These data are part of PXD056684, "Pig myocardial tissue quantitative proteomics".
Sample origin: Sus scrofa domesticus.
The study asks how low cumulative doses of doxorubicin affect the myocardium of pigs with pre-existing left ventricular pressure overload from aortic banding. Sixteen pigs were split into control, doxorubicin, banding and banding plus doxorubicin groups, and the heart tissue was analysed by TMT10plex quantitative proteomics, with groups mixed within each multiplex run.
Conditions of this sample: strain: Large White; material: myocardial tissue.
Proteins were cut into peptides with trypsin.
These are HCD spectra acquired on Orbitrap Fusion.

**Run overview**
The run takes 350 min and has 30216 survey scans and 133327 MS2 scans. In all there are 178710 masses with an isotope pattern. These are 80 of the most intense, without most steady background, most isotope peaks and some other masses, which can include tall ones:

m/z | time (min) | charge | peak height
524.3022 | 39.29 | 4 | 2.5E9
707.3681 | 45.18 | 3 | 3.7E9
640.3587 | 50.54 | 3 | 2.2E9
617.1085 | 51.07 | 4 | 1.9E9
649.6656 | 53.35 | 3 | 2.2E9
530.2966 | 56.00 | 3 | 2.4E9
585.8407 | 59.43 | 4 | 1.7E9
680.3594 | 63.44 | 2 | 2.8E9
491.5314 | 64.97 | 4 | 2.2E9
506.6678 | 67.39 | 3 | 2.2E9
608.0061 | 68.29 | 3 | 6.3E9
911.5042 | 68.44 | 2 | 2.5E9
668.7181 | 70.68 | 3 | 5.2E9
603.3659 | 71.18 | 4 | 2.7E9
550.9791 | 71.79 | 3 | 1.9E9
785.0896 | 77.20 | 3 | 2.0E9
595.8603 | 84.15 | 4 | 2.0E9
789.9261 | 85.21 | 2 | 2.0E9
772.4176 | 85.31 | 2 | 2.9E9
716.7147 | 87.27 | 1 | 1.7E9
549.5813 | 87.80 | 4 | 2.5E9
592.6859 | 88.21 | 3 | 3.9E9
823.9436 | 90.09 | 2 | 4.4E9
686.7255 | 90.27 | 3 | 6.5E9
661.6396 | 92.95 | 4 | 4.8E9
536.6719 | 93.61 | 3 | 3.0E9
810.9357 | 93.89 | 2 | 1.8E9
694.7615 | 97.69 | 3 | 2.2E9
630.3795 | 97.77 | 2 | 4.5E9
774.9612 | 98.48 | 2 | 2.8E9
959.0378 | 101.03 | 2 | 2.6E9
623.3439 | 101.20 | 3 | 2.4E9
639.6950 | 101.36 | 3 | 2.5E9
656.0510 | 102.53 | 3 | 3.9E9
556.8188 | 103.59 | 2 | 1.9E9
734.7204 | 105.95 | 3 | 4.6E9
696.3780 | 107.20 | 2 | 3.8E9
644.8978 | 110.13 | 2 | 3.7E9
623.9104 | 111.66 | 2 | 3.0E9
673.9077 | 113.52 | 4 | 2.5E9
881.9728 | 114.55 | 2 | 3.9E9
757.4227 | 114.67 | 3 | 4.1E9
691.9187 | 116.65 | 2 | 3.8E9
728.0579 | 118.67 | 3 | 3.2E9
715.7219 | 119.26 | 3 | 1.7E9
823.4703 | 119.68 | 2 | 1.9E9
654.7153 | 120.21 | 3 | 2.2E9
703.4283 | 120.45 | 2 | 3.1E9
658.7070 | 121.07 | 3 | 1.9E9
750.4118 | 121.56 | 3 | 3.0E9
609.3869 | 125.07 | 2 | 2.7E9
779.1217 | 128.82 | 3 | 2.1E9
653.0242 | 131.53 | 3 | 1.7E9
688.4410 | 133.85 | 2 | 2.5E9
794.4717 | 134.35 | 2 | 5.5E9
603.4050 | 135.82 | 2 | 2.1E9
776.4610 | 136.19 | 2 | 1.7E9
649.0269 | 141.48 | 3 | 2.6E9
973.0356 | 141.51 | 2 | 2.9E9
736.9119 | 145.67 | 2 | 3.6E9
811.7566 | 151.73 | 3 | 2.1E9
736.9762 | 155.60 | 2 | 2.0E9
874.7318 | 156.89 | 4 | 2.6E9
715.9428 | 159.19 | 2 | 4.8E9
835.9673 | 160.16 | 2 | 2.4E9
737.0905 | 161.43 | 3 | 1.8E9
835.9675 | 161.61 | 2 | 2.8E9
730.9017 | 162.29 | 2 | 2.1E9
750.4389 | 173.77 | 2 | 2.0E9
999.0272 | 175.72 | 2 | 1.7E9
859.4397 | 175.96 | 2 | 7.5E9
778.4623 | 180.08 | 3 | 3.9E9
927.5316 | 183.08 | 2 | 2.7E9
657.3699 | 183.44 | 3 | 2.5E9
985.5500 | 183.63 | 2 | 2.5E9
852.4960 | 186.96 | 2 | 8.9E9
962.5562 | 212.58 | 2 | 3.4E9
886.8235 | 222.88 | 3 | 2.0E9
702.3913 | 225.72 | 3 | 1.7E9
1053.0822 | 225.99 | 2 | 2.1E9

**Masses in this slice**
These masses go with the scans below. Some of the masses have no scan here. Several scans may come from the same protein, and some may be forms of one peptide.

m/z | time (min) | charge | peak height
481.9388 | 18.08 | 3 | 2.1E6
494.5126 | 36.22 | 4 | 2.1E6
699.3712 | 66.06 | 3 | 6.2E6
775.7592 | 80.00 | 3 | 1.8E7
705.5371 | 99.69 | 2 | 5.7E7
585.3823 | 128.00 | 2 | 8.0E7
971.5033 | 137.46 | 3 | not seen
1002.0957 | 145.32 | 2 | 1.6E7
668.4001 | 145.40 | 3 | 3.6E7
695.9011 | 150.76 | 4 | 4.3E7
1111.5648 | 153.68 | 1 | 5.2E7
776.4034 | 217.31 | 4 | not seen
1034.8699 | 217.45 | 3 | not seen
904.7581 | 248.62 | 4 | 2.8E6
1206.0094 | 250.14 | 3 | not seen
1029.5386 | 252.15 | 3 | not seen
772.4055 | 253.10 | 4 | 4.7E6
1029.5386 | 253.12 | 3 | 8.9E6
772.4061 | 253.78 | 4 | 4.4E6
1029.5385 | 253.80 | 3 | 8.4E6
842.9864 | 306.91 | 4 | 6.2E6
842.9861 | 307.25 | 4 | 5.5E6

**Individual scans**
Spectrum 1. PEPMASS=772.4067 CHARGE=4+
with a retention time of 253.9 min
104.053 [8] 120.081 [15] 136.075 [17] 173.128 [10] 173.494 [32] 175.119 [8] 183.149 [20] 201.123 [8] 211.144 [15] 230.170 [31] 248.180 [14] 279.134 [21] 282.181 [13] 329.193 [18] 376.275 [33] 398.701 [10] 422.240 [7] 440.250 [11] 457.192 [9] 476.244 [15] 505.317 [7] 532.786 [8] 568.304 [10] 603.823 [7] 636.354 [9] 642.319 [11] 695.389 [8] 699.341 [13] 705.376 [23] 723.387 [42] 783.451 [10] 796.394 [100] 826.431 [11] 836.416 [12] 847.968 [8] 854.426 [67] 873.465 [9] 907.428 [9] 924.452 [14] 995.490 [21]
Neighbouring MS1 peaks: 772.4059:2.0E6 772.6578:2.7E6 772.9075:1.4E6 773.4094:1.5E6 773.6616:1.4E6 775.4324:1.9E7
Interpretation: [TMT6plex]-ATFSSMPLAASISAVSLEVAQPGPSEGPR
Confidence in the match: 90%
Source protein: Basement membrane-specific heparan sulfate proteoglycan core protein (A0A481BCW8)
Peak identities:
104.05: Imm-M
120.08: Imm-F
173.13: int. SI-CO
175.12: y1
183.15: int. PL-CO
201.12: int. SI
211.14: int. PL
230.17: tag ion
282.18: int. PLA
329.19: y3
398.70: y8 2+
440.25: int. PLAAS
636.35: b4
642.32: y6
695.39: a5
699.34: y7
705.38: b5-H2O
723.39: b5
796.39: y8
826.43: a6
836.42: b6-H2O
854.43: b6
907.43: y9-NH3
924.45: y9
995.49: y10

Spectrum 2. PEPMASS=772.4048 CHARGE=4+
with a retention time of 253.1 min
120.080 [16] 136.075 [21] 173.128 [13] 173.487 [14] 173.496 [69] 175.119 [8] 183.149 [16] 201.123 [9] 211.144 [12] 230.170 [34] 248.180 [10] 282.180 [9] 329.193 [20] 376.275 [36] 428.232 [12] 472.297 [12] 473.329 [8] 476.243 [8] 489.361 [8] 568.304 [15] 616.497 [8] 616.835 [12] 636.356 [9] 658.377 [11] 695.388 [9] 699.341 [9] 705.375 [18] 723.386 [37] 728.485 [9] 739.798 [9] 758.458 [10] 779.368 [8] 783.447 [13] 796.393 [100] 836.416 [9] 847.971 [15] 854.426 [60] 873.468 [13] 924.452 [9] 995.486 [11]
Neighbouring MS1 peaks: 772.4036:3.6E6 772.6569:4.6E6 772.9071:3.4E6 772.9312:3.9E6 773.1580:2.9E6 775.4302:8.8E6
Same precursor as scan 1. The peaks in common include scan 1's b5, b6, y1, y3, y7, y8, y9 and y10.
Interpretation: [TMT6plex]-ATFSSMPLAASISAVSLEVAQPGPSEGPR
Confidence in the match: 90%
Source protein: Basement membrane-specific heparan sulfate proteoglycan core protein (A0A481BCW8)
Peak identities:
120.08: Imm-F
173.13: int. SI-CO
175.12: y1
183.15: int. PL-CO
201.12: int. SI
211.14: int. PL
230.17: tag ion
282.18: int. PLA
329.19: y3
636.36: b4
695.39: a5
699.34: y7
705.38: b5-H2O
723.39: b5
779.37: y8-NH3
796.39: y8
836.42: b6-H2O
854.43: b6
924.45: y9
995.49: y10

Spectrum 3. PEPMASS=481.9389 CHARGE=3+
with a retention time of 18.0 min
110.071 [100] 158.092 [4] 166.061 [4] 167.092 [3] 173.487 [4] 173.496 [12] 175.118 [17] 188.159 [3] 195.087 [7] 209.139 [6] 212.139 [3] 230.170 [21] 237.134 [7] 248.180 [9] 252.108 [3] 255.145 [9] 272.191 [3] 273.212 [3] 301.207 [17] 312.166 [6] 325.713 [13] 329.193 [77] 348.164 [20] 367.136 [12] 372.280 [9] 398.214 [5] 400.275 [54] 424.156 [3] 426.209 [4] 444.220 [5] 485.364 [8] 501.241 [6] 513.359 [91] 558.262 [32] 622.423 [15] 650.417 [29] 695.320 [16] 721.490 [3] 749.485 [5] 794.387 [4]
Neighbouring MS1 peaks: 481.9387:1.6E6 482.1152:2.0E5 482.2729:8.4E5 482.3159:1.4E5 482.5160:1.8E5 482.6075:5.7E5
Interpretation: [TMT6plex]-AVLHVHGGN[Deamidated]GPR
Confidence in the match: 99%
Source protein: Basement membrane-specific heparan sulfate proteoglycan core protein (A0A481BCW8)
Peak identities:
110.07: Imm-H
158.09: y1-NH3
167.09: int. HG-CO
175.12: y1
195.09: int. HG
209.14: int. HV-CO
230.17: tag ion
237.13: int. HV
252.11: int. HGG
255.15: y2-NH3
273.21: a1
301.21: b1
312.17: y3-NH3
325.71: b4 2+
329.19: y3
348.16: y7 2+
367.14: int. HGGN[Deamidated]
372.28: a2
400.28: b2
426.21: y4-H2O
444.22: y4
485.36: a3
501.24: y5
513.36: b3
558.26: y6
622.42: a4
650.42: b4
695.32: y7
721.49: a5
749.49: b5
794.39: y8

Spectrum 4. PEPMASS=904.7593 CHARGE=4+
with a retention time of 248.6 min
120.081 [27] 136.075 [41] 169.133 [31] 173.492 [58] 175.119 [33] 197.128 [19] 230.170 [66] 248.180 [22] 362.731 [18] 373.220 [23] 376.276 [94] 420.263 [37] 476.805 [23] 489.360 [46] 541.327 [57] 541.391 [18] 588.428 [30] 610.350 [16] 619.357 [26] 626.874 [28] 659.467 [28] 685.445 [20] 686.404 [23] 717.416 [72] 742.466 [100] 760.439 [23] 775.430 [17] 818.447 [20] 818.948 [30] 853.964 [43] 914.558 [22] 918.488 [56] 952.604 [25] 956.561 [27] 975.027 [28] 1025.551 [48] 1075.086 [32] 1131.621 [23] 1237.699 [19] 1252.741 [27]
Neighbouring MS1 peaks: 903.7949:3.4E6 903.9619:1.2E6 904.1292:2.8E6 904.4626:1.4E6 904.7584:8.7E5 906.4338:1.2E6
Interpretation: [TMT6plex]-VVLGSGPLESSVLVTIEASDSGTGSIPRPIPPVR
Confidence in the match: 90%
Source protein: Basement membrane-specific heparan sulfate proteoglycan core protein (A0A481BCW8)
Peak identities:
169.13: int. PV-CO
175.12: y1
197.13: int. PV
230.17: tag ion
541.39: b3
685.45: b5
717.42: y14 2+
742.47: b6
818.45: y16 2+
818.95: y16 2+ isotope
853.96: y17 2+
914.56: y8-NH3
918.49: y18 2+
952.60: b8
975.03: y19 2+
1025.55: y20 2+
1075.09: y21 2+
1131.62: y22 2+
1237.70: b11-H2O

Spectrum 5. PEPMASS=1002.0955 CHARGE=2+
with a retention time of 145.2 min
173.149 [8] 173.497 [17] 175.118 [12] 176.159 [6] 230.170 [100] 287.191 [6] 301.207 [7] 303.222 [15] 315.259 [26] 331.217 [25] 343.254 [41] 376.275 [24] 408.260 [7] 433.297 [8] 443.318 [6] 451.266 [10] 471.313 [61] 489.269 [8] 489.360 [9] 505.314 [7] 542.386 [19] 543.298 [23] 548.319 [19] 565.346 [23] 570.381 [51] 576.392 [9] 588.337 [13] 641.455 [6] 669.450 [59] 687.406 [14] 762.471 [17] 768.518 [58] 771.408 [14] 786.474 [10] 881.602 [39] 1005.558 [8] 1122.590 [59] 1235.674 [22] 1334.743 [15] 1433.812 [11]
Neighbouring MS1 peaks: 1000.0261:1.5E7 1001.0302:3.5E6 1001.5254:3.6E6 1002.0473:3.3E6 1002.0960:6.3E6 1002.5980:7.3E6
Interpretation: [TMT6plex]-IQVVVLPASGASSPPPVR
Confidence in the match: 90%
Source protein: Basement membrane-specific heparan sulfate proteoglycan core protein (A0A481BCW8)
Peak identities:
175.12: y1
230.17: tag ion
315.26: a1
343.25: b1
443.32: a2
451.27: y4-NH3
471.31: b2
542.39: a3
548.32: y5-NH3
565.35: y5
570.38: b3
641.46: a4
669.45: b4
768.52: b5
881.60: b6
1122.59: y12
1235.67: y13
1334.74: y14
1433.81: y15

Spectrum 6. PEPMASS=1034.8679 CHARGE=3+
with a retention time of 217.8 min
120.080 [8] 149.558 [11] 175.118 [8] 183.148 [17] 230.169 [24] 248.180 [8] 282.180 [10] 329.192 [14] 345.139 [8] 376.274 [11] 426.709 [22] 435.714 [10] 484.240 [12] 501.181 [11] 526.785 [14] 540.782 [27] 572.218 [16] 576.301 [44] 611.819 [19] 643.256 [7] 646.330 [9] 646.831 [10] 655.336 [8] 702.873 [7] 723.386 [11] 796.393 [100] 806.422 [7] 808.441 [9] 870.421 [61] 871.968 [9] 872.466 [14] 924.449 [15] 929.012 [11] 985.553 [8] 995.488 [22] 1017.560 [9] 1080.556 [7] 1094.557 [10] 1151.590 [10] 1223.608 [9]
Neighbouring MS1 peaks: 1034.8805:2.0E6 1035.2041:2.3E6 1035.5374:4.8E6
Compared with scan 1, the neutral mass is about 15.98 Da heavier. The peaks in common include scan 1's b5, y1, y3, y8, y9 and y10. Shifted by that mass: scan 1's b6 to 870.42.
Interpretation: [TMT6plex]-ATFSSM[Oxidation]PLAASISAVSLEVAQPGPSEGPR
Confidence in the match: 90%
Source protein: Basement membrane-specific heparan sulfate proteoglycan core protein (A0A481BCW8)
Peak identities:
120.08: Imm-F
175.12: y1
230.17: tag ion
282.18: int. PLA
329.19: y3
723.39: b5
796.39: y8
806.42: b6-CH4SO
870.42: b6
924.45: y9
995.49: y10
1080.56: b8
1094.56: y11
1151.59: b9
1223.61: y12

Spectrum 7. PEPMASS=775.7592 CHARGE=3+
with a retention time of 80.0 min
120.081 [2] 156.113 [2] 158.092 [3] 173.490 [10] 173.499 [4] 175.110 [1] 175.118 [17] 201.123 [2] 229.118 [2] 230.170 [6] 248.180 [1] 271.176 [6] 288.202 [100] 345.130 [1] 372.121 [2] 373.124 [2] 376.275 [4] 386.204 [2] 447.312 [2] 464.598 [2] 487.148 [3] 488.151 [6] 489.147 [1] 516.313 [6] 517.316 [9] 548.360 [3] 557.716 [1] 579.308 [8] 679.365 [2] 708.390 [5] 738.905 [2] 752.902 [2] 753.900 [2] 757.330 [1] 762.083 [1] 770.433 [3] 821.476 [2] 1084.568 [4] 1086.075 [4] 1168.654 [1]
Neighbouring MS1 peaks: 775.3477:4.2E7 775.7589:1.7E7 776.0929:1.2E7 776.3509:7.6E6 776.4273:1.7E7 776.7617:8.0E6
Interpretation: [TMT6plex]-SQSVRPGTDVTFIC[Carbamidomethyl]TAK[TMT6plex]
Confidence in the match: 90%
Source protein: Basement membrane-specific heparan sulfate proteoglycan core protein (A0A481BCW8)
Peak identities:
120.08: Imm-F
230.17: tag ion
376.28: y1
447.31: y2
548.36: y3
579.31: b9 2+
679.37: b11 2+
708.39: y4
752.90: b12 2+
770.43: b5-NH3
821.48: y5
1168.65: y8

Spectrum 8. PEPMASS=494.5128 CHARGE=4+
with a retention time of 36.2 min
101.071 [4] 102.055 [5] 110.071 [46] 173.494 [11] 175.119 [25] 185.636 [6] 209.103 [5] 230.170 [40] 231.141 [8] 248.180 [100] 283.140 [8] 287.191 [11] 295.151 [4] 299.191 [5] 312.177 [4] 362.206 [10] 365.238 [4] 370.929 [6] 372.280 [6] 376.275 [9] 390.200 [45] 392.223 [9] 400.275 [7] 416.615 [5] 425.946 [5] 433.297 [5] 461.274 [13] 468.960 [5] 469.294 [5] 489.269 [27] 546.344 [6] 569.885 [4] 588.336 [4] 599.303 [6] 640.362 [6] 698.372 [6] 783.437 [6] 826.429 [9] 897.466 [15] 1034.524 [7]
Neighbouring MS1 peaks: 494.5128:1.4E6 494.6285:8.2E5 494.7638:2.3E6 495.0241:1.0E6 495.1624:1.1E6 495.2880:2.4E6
Interpretation: [TMT6plex]-C[Carbamidomethyl]VVPGQAHAQVTWHR
Confidence in the match: 99%
Source protein: Basement membrane-specific heparan sulfate proteoglycan core protein (A0A481BCW8)
Peak identities:
101.07: Imm-Q
110.07: Imm-H
175.12: y1
209.10: int. AH
230.17: tag ion
283.14: int. PGQ
295.15: y2-NH3
312.18: y2
362.21: a1
390.20: b1
461.27: a2
489.27: b2
588.34: b3
599.30: y4
698.37: y5
826.43: y6
897.47: y7
1034.52: y8

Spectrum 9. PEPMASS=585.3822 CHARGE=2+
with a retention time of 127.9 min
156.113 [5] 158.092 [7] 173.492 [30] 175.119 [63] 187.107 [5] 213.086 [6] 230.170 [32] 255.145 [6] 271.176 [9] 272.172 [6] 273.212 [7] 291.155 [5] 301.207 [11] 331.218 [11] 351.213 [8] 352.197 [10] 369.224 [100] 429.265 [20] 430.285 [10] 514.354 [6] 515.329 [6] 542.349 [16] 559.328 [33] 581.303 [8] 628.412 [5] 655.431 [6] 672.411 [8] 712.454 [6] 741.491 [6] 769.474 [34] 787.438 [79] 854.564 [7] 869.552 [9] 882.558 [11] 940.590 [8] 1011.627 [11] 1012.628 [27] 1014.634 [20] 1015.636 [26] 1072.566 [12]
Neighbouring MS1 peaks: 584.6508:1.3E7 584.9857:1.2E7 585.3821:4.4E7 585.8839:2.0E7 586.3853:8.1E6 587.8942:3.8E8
Interpretation: [TMT6plex]-AQILGGILR
Confidence in the match: 99%
Source protein: Basement membrane-specific heparan sulfate proteoglycan core protein (A0A481BCW8)
Peak identities:
158.09: y1-NH3
175.12: y1
230.17: tag ion
271.18: y2-NH3
273.21: a1
301.21: b1
429.27: b2
514.35: a3
515.33: y5
542.35: b3
628.41: y6
655.43: b4
712.45: b5
741.49: y7
769.47: b6
854.56: a7
869.55: y8
882.56: b7
Probably co-isolated: [TMT6plex]-TVELDVADVPDPPR [z=3] - y2 272.17, y3 369.22, b2 430.29, b3 559.33, y5 581.30, b4 672.41, b5 787.44, b8 1072.57

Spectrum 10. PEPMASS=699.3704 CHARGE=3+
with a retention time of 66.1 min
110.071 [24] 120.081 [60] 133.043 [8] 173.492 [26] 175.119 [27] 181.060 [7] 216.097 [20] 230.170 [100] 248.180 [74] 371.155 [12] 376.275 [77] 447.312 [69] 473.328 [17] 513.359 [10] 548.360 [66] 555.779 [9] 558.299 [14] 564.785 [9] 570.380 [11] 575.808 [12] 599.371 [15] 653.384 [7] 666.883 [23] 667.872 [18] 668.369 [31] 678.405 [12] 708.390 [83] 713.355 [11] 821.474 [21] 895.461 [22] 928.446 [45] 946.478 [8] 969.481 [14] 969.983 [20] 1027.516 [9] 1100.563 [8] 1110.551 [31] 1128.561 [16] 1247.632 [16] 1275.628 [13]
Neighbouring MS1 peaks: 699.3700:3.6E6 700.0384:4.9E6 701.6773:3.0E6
Relative to scan 7, the neutral mass is about 229.17 Da lighter. Recurring here: scan 7's y1, y2, y3, y4 and y5. Moved by the same mass, divided by the ion's charge: scan 7's b11 2+ to 564.79.
Interpretation: SQSVRPGTDVTFIC[Carbamidomethyl]TAK[TMT6plex]
Confidence in the match: 99%
Source protein: Basement membrane-specific heparan sulfate proteoglycan core protein (A0A481BCW8)
Peak identities:
120.08: Imm-F
133.04: Imm-C(cam)
216.10: b2
230.17: tag ion
371.16: int. PGTD
376.28: y1
447.31: y2
548.36: y3
555.78: b11-H2O 2+
558.30: b5
564.79: b11 2+
708.39: y4
821.47: y5
928.45: b9
1027.52: b10
1100.56: a11
1110.55: b11-H2O
1128.56: b11
1247.63: a12
1275.63: b12

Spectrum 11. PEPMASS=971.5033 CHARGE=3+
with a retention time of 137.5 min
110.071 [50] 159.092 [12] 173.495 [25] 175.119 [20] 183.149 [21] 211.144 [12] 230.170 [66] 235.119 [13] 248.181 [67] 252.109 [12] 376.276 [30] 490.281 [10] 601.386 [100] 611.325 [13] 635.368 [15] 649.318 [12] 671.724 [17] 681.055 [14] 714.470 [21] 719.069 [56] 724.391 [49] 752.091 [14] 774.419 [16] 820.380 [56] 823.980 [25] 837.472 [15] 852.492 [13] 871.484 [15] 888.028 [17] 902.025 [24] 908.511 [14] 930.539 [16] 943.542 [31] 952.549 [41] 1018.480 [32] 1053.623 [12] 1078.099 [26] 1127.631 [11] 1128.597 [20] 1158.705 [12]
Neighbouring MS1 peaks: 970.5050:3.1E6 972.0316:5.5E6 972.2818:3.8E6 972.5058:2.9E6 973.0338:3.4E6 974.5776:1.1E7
Interpretation: [TMT6plex]-C[Carbamidomethyl]SATGNPTPTLEWTGGPGGQLPQK[TMT6plex]
Confidence in the match: 90%
Source protein: Basement membrane-specific heparan sulfate proteoglycan core protein (A0A481BCW8)
Peak identities:
159.09: Imm-W
230.17: tag ion
376.28: y1
601.39: y3
649.32: b4
714.47: y4
820.38: b6
1018.48: b8
1053.62: y8

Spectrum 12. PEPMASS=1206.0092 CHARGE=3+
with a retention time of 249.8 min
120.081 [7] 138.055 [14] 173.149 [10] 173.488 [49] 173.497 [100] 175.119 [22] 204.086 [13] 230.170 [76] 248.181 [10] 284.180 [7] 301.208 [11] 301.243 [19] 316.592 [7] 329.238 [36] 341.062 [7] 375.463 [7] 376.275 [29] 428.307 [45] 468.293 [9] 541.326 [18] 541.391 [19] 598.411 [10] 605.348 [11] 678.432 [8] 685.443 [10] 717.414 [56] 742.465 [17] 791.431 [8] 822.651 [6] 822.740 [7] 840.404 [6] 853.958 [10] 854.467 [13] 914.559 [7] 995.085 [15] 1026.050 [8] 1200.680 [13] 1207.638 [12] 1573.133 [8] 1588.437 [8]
Same neutral mass as scan 4, in a different charge state. Shared peaks include scan 4's b3, b5, b6, y1, y14 2+ and y17 2+.
Interpretation: [TMT6plex]-VVLGSGPLESSVLVTIEASDSGTGSIPRPIPPVR
Confidence in the match: 90%
Source protein: Basement membrane-specific heparan sulfate proteoglycan core protein (A0A481BCW8)
Peak identities:
175.12: y1
230.17: tag ion
301.24: a1
329.24: b1
428.31: b2
468.29: y4
541.39: b3
598.41: b4
678.43: y6
685.44: b5
717.41: y14 2+
742.47: b6
853.96: y17 2+
854.47: y17 2+ isotope
914.56: y8-NH3

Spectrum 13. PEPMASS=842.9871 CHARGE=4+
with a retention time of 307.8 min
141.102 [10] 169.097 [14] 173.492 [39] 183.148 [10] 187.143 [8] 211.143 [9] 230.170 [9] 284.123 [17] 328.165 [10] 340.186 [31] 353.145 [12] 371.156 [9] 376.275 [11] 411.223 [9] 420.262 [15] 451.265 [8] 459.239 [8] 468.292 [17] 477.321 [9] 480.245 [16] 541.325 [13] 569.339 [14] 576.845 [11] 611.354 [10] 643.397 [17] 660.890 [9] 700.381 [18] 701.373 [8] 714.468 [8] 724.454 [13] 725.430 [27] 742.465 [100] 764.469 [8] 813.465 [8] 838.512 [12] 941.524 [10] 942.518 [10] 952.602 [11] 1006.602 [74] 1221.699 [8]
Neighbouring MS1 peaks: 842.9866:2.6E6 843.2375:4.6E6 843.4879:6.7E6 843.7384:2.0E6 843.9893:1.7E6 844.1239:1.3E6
Interpretation: [TMT6plex]-IVGGSVPLEASVLVTIEPADSVPALGVTPPVR
Confidence in the match: 90%
Source protein: Basement membrane-specific heparan sulfate proteoglycan core protein (A0A481BCW8)
Peak identities:
141.10: int. PA-CO
169.10: int. PA
183.15: int. PL-CO
211.14: int. PL
230.17: tag ion
284.12: int. PAD
340.19: int. PLE
371.16: int. PADS
411.22: int. PLEA
451.27: y4-NH3
468.29: y4
569.34: y5
643.40: b5
714.47: a6
724.45: b6-H2O
725.43: y7
742.47: b6
838.51: y8
952.60: b8
1006.60: y10
1221.70: b11-H2O

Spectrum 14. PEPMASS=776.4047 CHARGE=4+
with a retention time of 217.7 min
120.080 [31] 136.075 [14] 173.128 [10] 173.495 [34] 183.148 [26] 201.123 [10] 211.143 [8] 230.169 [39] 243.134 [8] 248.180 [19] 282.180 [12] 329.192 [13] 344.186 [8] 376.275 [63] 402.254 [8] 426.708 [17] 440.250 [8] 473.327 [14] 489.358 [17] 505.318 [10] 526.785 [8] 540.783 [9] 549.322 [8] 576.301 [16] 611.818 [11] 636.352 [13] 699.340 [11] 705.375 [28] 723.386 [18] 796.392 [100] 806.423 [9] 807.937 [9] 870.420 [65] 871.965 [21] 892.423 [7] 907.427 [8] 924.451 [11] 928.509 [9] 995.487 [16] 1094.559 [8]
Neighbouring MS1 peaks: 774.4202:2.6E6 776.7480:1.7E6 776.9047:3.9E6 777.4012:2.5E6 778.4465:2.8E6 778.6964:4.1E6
Same neutral mass as scan 6, at another charge and at about the same time. Recurring here: that scan's b5, b6, y3, y8, y9, y10 and y11.
Interpretation: [TMT6plex]-ATFSSM[Oxidation]PLAASISAVSLEVAQPGPSEGPR
Confidence in the match: 90%
Source protein: Basement membrane-specific heparan sulfate proteoglycan core protein (A0A481BCW8)
Peak identities:
120.08: Imm-F
173.13: int. SI-CO
183.15: int. PL-CO
201.12: int. SI
211.14: int. PL
230.17: tag ion
243.13: int. LE
282.18: int. PLA
329.19: y3
402.25: b2
440.25: int. PLAAS
549.32: b3
636.35: b4
699.34: y7
705.38: b5-H2O
723.39: b5
796.39: y8
806.42: b6-CH4SO
870.42: b6
907.43: y9-NH3
924.45: y9
995.49: y10
1094.56: y11

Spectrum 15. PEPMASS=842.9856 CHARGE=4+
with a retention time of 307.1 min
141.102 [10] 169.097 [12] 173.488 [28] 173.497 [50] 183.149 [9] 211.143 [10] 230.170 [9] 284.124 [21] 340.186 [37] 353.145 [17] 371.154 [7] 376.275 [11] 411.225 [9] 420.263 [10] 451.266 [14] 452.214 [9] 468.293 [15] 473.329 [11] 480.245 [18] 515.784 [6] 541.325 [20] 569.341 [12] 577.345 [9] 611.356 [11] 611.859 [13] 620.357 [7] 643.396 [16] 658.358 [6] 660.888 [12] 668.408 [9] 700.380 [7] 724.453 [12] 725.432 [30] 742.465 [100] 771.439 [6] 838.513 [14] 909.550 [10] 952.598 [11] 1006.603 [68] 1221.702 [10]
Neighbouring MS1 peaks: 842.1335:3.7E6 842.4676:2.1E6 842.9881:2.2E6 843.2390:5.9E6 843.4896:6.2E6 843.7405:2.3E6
The same precursor as scan 13. Shared peaks include scan 13's b5, b6, b8, y4, y5, y7, y8 and y10.
Interpretation: [TMT6plex]-IVGGSVPLEASVLVTIEPADSVPALGVTPPVR
Confidence in the match: 90%
Source protein: Basement membrane-specific heparan sulfate proteoglycan core protein (A0A481BCW8)
Peak identities:
141.10: int. PA-CO
169.10: int. PA
183.15: int. PL-CO
211.14: int. PL
230.17: tag ion
284.12: int. PAD
340.19: int. PLE
371.15: int. PADS
411.23: int. PLEA
451.27: y4-NH3
468.29: y4
569.34: y5
643.40: b5
668.41: y6
724.45: b6-H2O
725.43: y7
742.47: b6
838.51: y8
909.55: y9
952.60: b8
1006.60: y10
1221.70: b11-H2O

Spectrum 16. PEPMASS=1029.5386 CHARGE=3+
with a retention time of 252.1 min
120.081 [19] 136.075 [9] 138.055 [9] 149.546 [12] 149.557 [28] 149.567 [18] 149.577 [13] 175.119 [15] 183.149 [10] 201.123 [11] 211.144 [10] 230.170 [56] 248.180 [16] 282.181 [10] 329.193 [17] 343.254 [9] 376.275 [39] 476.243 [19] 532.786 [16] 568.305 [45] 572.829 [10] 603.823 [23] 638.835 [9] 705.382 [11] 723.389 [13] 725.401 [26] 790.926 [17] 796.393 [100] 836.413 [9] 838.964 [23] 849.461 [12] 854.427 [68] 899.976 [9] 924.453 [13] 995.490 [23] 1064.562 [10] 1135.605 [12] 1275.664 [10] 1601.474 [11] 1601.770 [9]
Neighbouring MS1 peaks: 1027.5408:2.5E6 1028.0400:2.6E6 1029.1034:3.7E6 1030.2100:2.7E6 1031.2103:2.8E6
The same neutral mass as scan 1, in a different charge state, but 2 min earlier. The peaks in common include scan 1's b5, b6, y1, y3, y8, y9 and y10.
Interpretation: [TMT6plex]-ATFSSMPLAASISAVSLEVAQPGPSEGPR
Confidence in the match: 90%
Source protein: Basement membrane-specific heparan sulfate proteoglycan core protein (A0A481BCW8)
Peak identities:
120.08: Imm-F
175.12: y1
183.15: int. PL-CO
201.12: int. SI
211.14: int. PL
230.17: tag ion
282.18: int. PLA
329.19: y3
705.38: b5-H2O
723.39: b5
796.39: y8
836.41: b6-H2O
854.43: b6
924.45: y9
995.49: y10
1064.56: b8
1135.61: b9
1275.66: b11-H2O

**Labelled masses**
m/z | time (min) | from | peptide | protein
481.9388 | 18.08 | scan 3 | [TMT6plex]-AVLHVHGGN[Deamidated]GPR | Basement membrane-specific heparan sulfate proteoglycan core protein (A0A481BCW8)
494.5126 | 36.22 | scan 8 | [TMT6plex]-C[Carbamidomethyl]VVPGQAHAQVTWHR | Basement membrane-specific heparan sulfate proteoglycan core protein (A0A481BCW8)
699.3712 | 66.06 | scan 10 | SQSVRPGTDVTFIC[Carbamidomethyl]TAK[TMT6plex] | Basement membrane-specific heparan sulfate proteoglycan core protein (A0A481BCW8)
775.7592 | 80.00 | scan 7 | [TMT6plex]-SQSVRPGTDVTFIC[Carbamidomethyl]TAK[TMT6plex] | Basement membrane-specific heparan sulfate proteoglycan core protein (A0A481BCW8)
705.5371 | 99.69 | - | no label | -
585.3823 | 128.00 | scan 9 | [TMT6plex]-AQILGGILR | Basement membrane-specific heparan sulfate proteoglycan core protein (A0A481BCW8)
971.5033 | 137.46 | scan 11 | [TMT6plex]-C[Carbamidomethyl]SATGNPTPTLEWTGGPGGQLPQK[TMT6plex] | Basement membrane-specific heparan sulfate proteoglycan core protein (A0A481BCW8)
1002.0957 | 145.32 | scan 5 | [TMT6plex]-IQVVVLPASGASSPPPVR | Basement membrane-specific heparan sulfate proteoglycan core protein (A0A481BCW8)
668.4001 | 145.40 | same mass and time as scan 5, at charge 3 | [TMT6plex]-IQVVVLPASGASSPPPVR | Basement membrane-specific heparan sulfate proteoglycan core protein (A0A481BCW8)
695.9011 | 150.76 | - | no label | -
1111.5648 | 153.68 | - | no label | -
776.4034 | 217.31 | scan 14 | [TMT6plex]-ATFSSM[Oxidation]PLAASISAVSLEVAQPGPSEGPR | Basement membrane-specific heparan sulfate proteoglycan core protein (A0A481BCW8)
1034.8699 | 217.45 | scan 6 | [TMT6plex]-ATFSSM[Oxidation]PLAASISAVSLEVAQPGPSEGPR | Basement membrane-specific heparan sulfate proteoglycan core protein (A0A481BCW8)
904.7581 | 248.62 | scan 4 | [TMT6plex]-VVLGSGPLESSVLVTIEASDSGTGSIPRPIPPVR | Basement membrane-specific heparan sulfate proteoglycan core protein (A0A481BCW8)
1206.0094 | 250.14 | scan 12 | [TMT6plex]-VVLGSGPLESSVLVTIEASDSGTGSIPRPIPPVR | Basement membrane-specific heparan sulfate proteoglycan core protein (A0A481BCW8)
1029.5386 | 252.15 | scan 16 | [TMT6plex]-ATFSSMPLAASISAVSLEVAQPGPSEGPR | Basement membrane-specific heparan sulfate proteoglycan core protein (A0A481BCW8)
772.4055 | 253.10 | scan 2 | [TMT6plex]-ATFSSMPLAASISAVSLEVAQPGPSEGPR | Basement membrane-specific heparan sulfate proteoglycan core protein (A0A481BCW8)
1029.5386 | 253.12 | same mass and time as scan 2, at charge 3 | [TMT6plex]-ATFSSMPLAASISAVSLEVAQPGPSEGPR | Basement membrane-specific heparan sulfate proteoglycan core protein (A0A481BCW8)
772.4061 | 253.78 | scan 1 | [TMT6plex]-ATFSSMPLAASISAVSLEVAQPGPSEGPR | Basement membrane-specific heparan sulfate proteoglycan core protein (A0A481BCW8)
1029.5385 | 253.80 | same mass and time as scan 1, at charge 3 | [TMT6plex]-ATFSSMPLAASISAVSLEVAQPGPSEGPR | Basement membrane-specific heparan sulfate proteoglycan core protein (A0A481BCW8)
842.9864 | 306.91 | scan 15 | [TMT6plex]-IVGGSVPLEASVLVTIEPADSVPALGVTPPVR | Basement membrane-specific heparan sulfate proteoglycan core protein (A0A481BCW8)
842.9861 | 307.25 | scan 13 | [TMT6plex]-IVGGSVPLEASVLVTIEPADSVPALGVTPPVR | Basement membrane-specific heparan sulfate proteoglycan core protein (A0A481BCW8)

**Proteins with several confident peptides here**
- Scans 1, 2, 3, 4, 5, 6, 7, 8, 9, 10, 11, 12, 13, 14, 15 and 16: 9 peptides of Basement membrane-specific heparan sulfate proteoglycan core protein (A0A481BCW8). These scans cover residues 1499-1527, 1784-1800, 1891-1923, 1950-1961, 2042-2059, 2182-2196, 2229-2262 and 2422-2453 of its 4403 residues.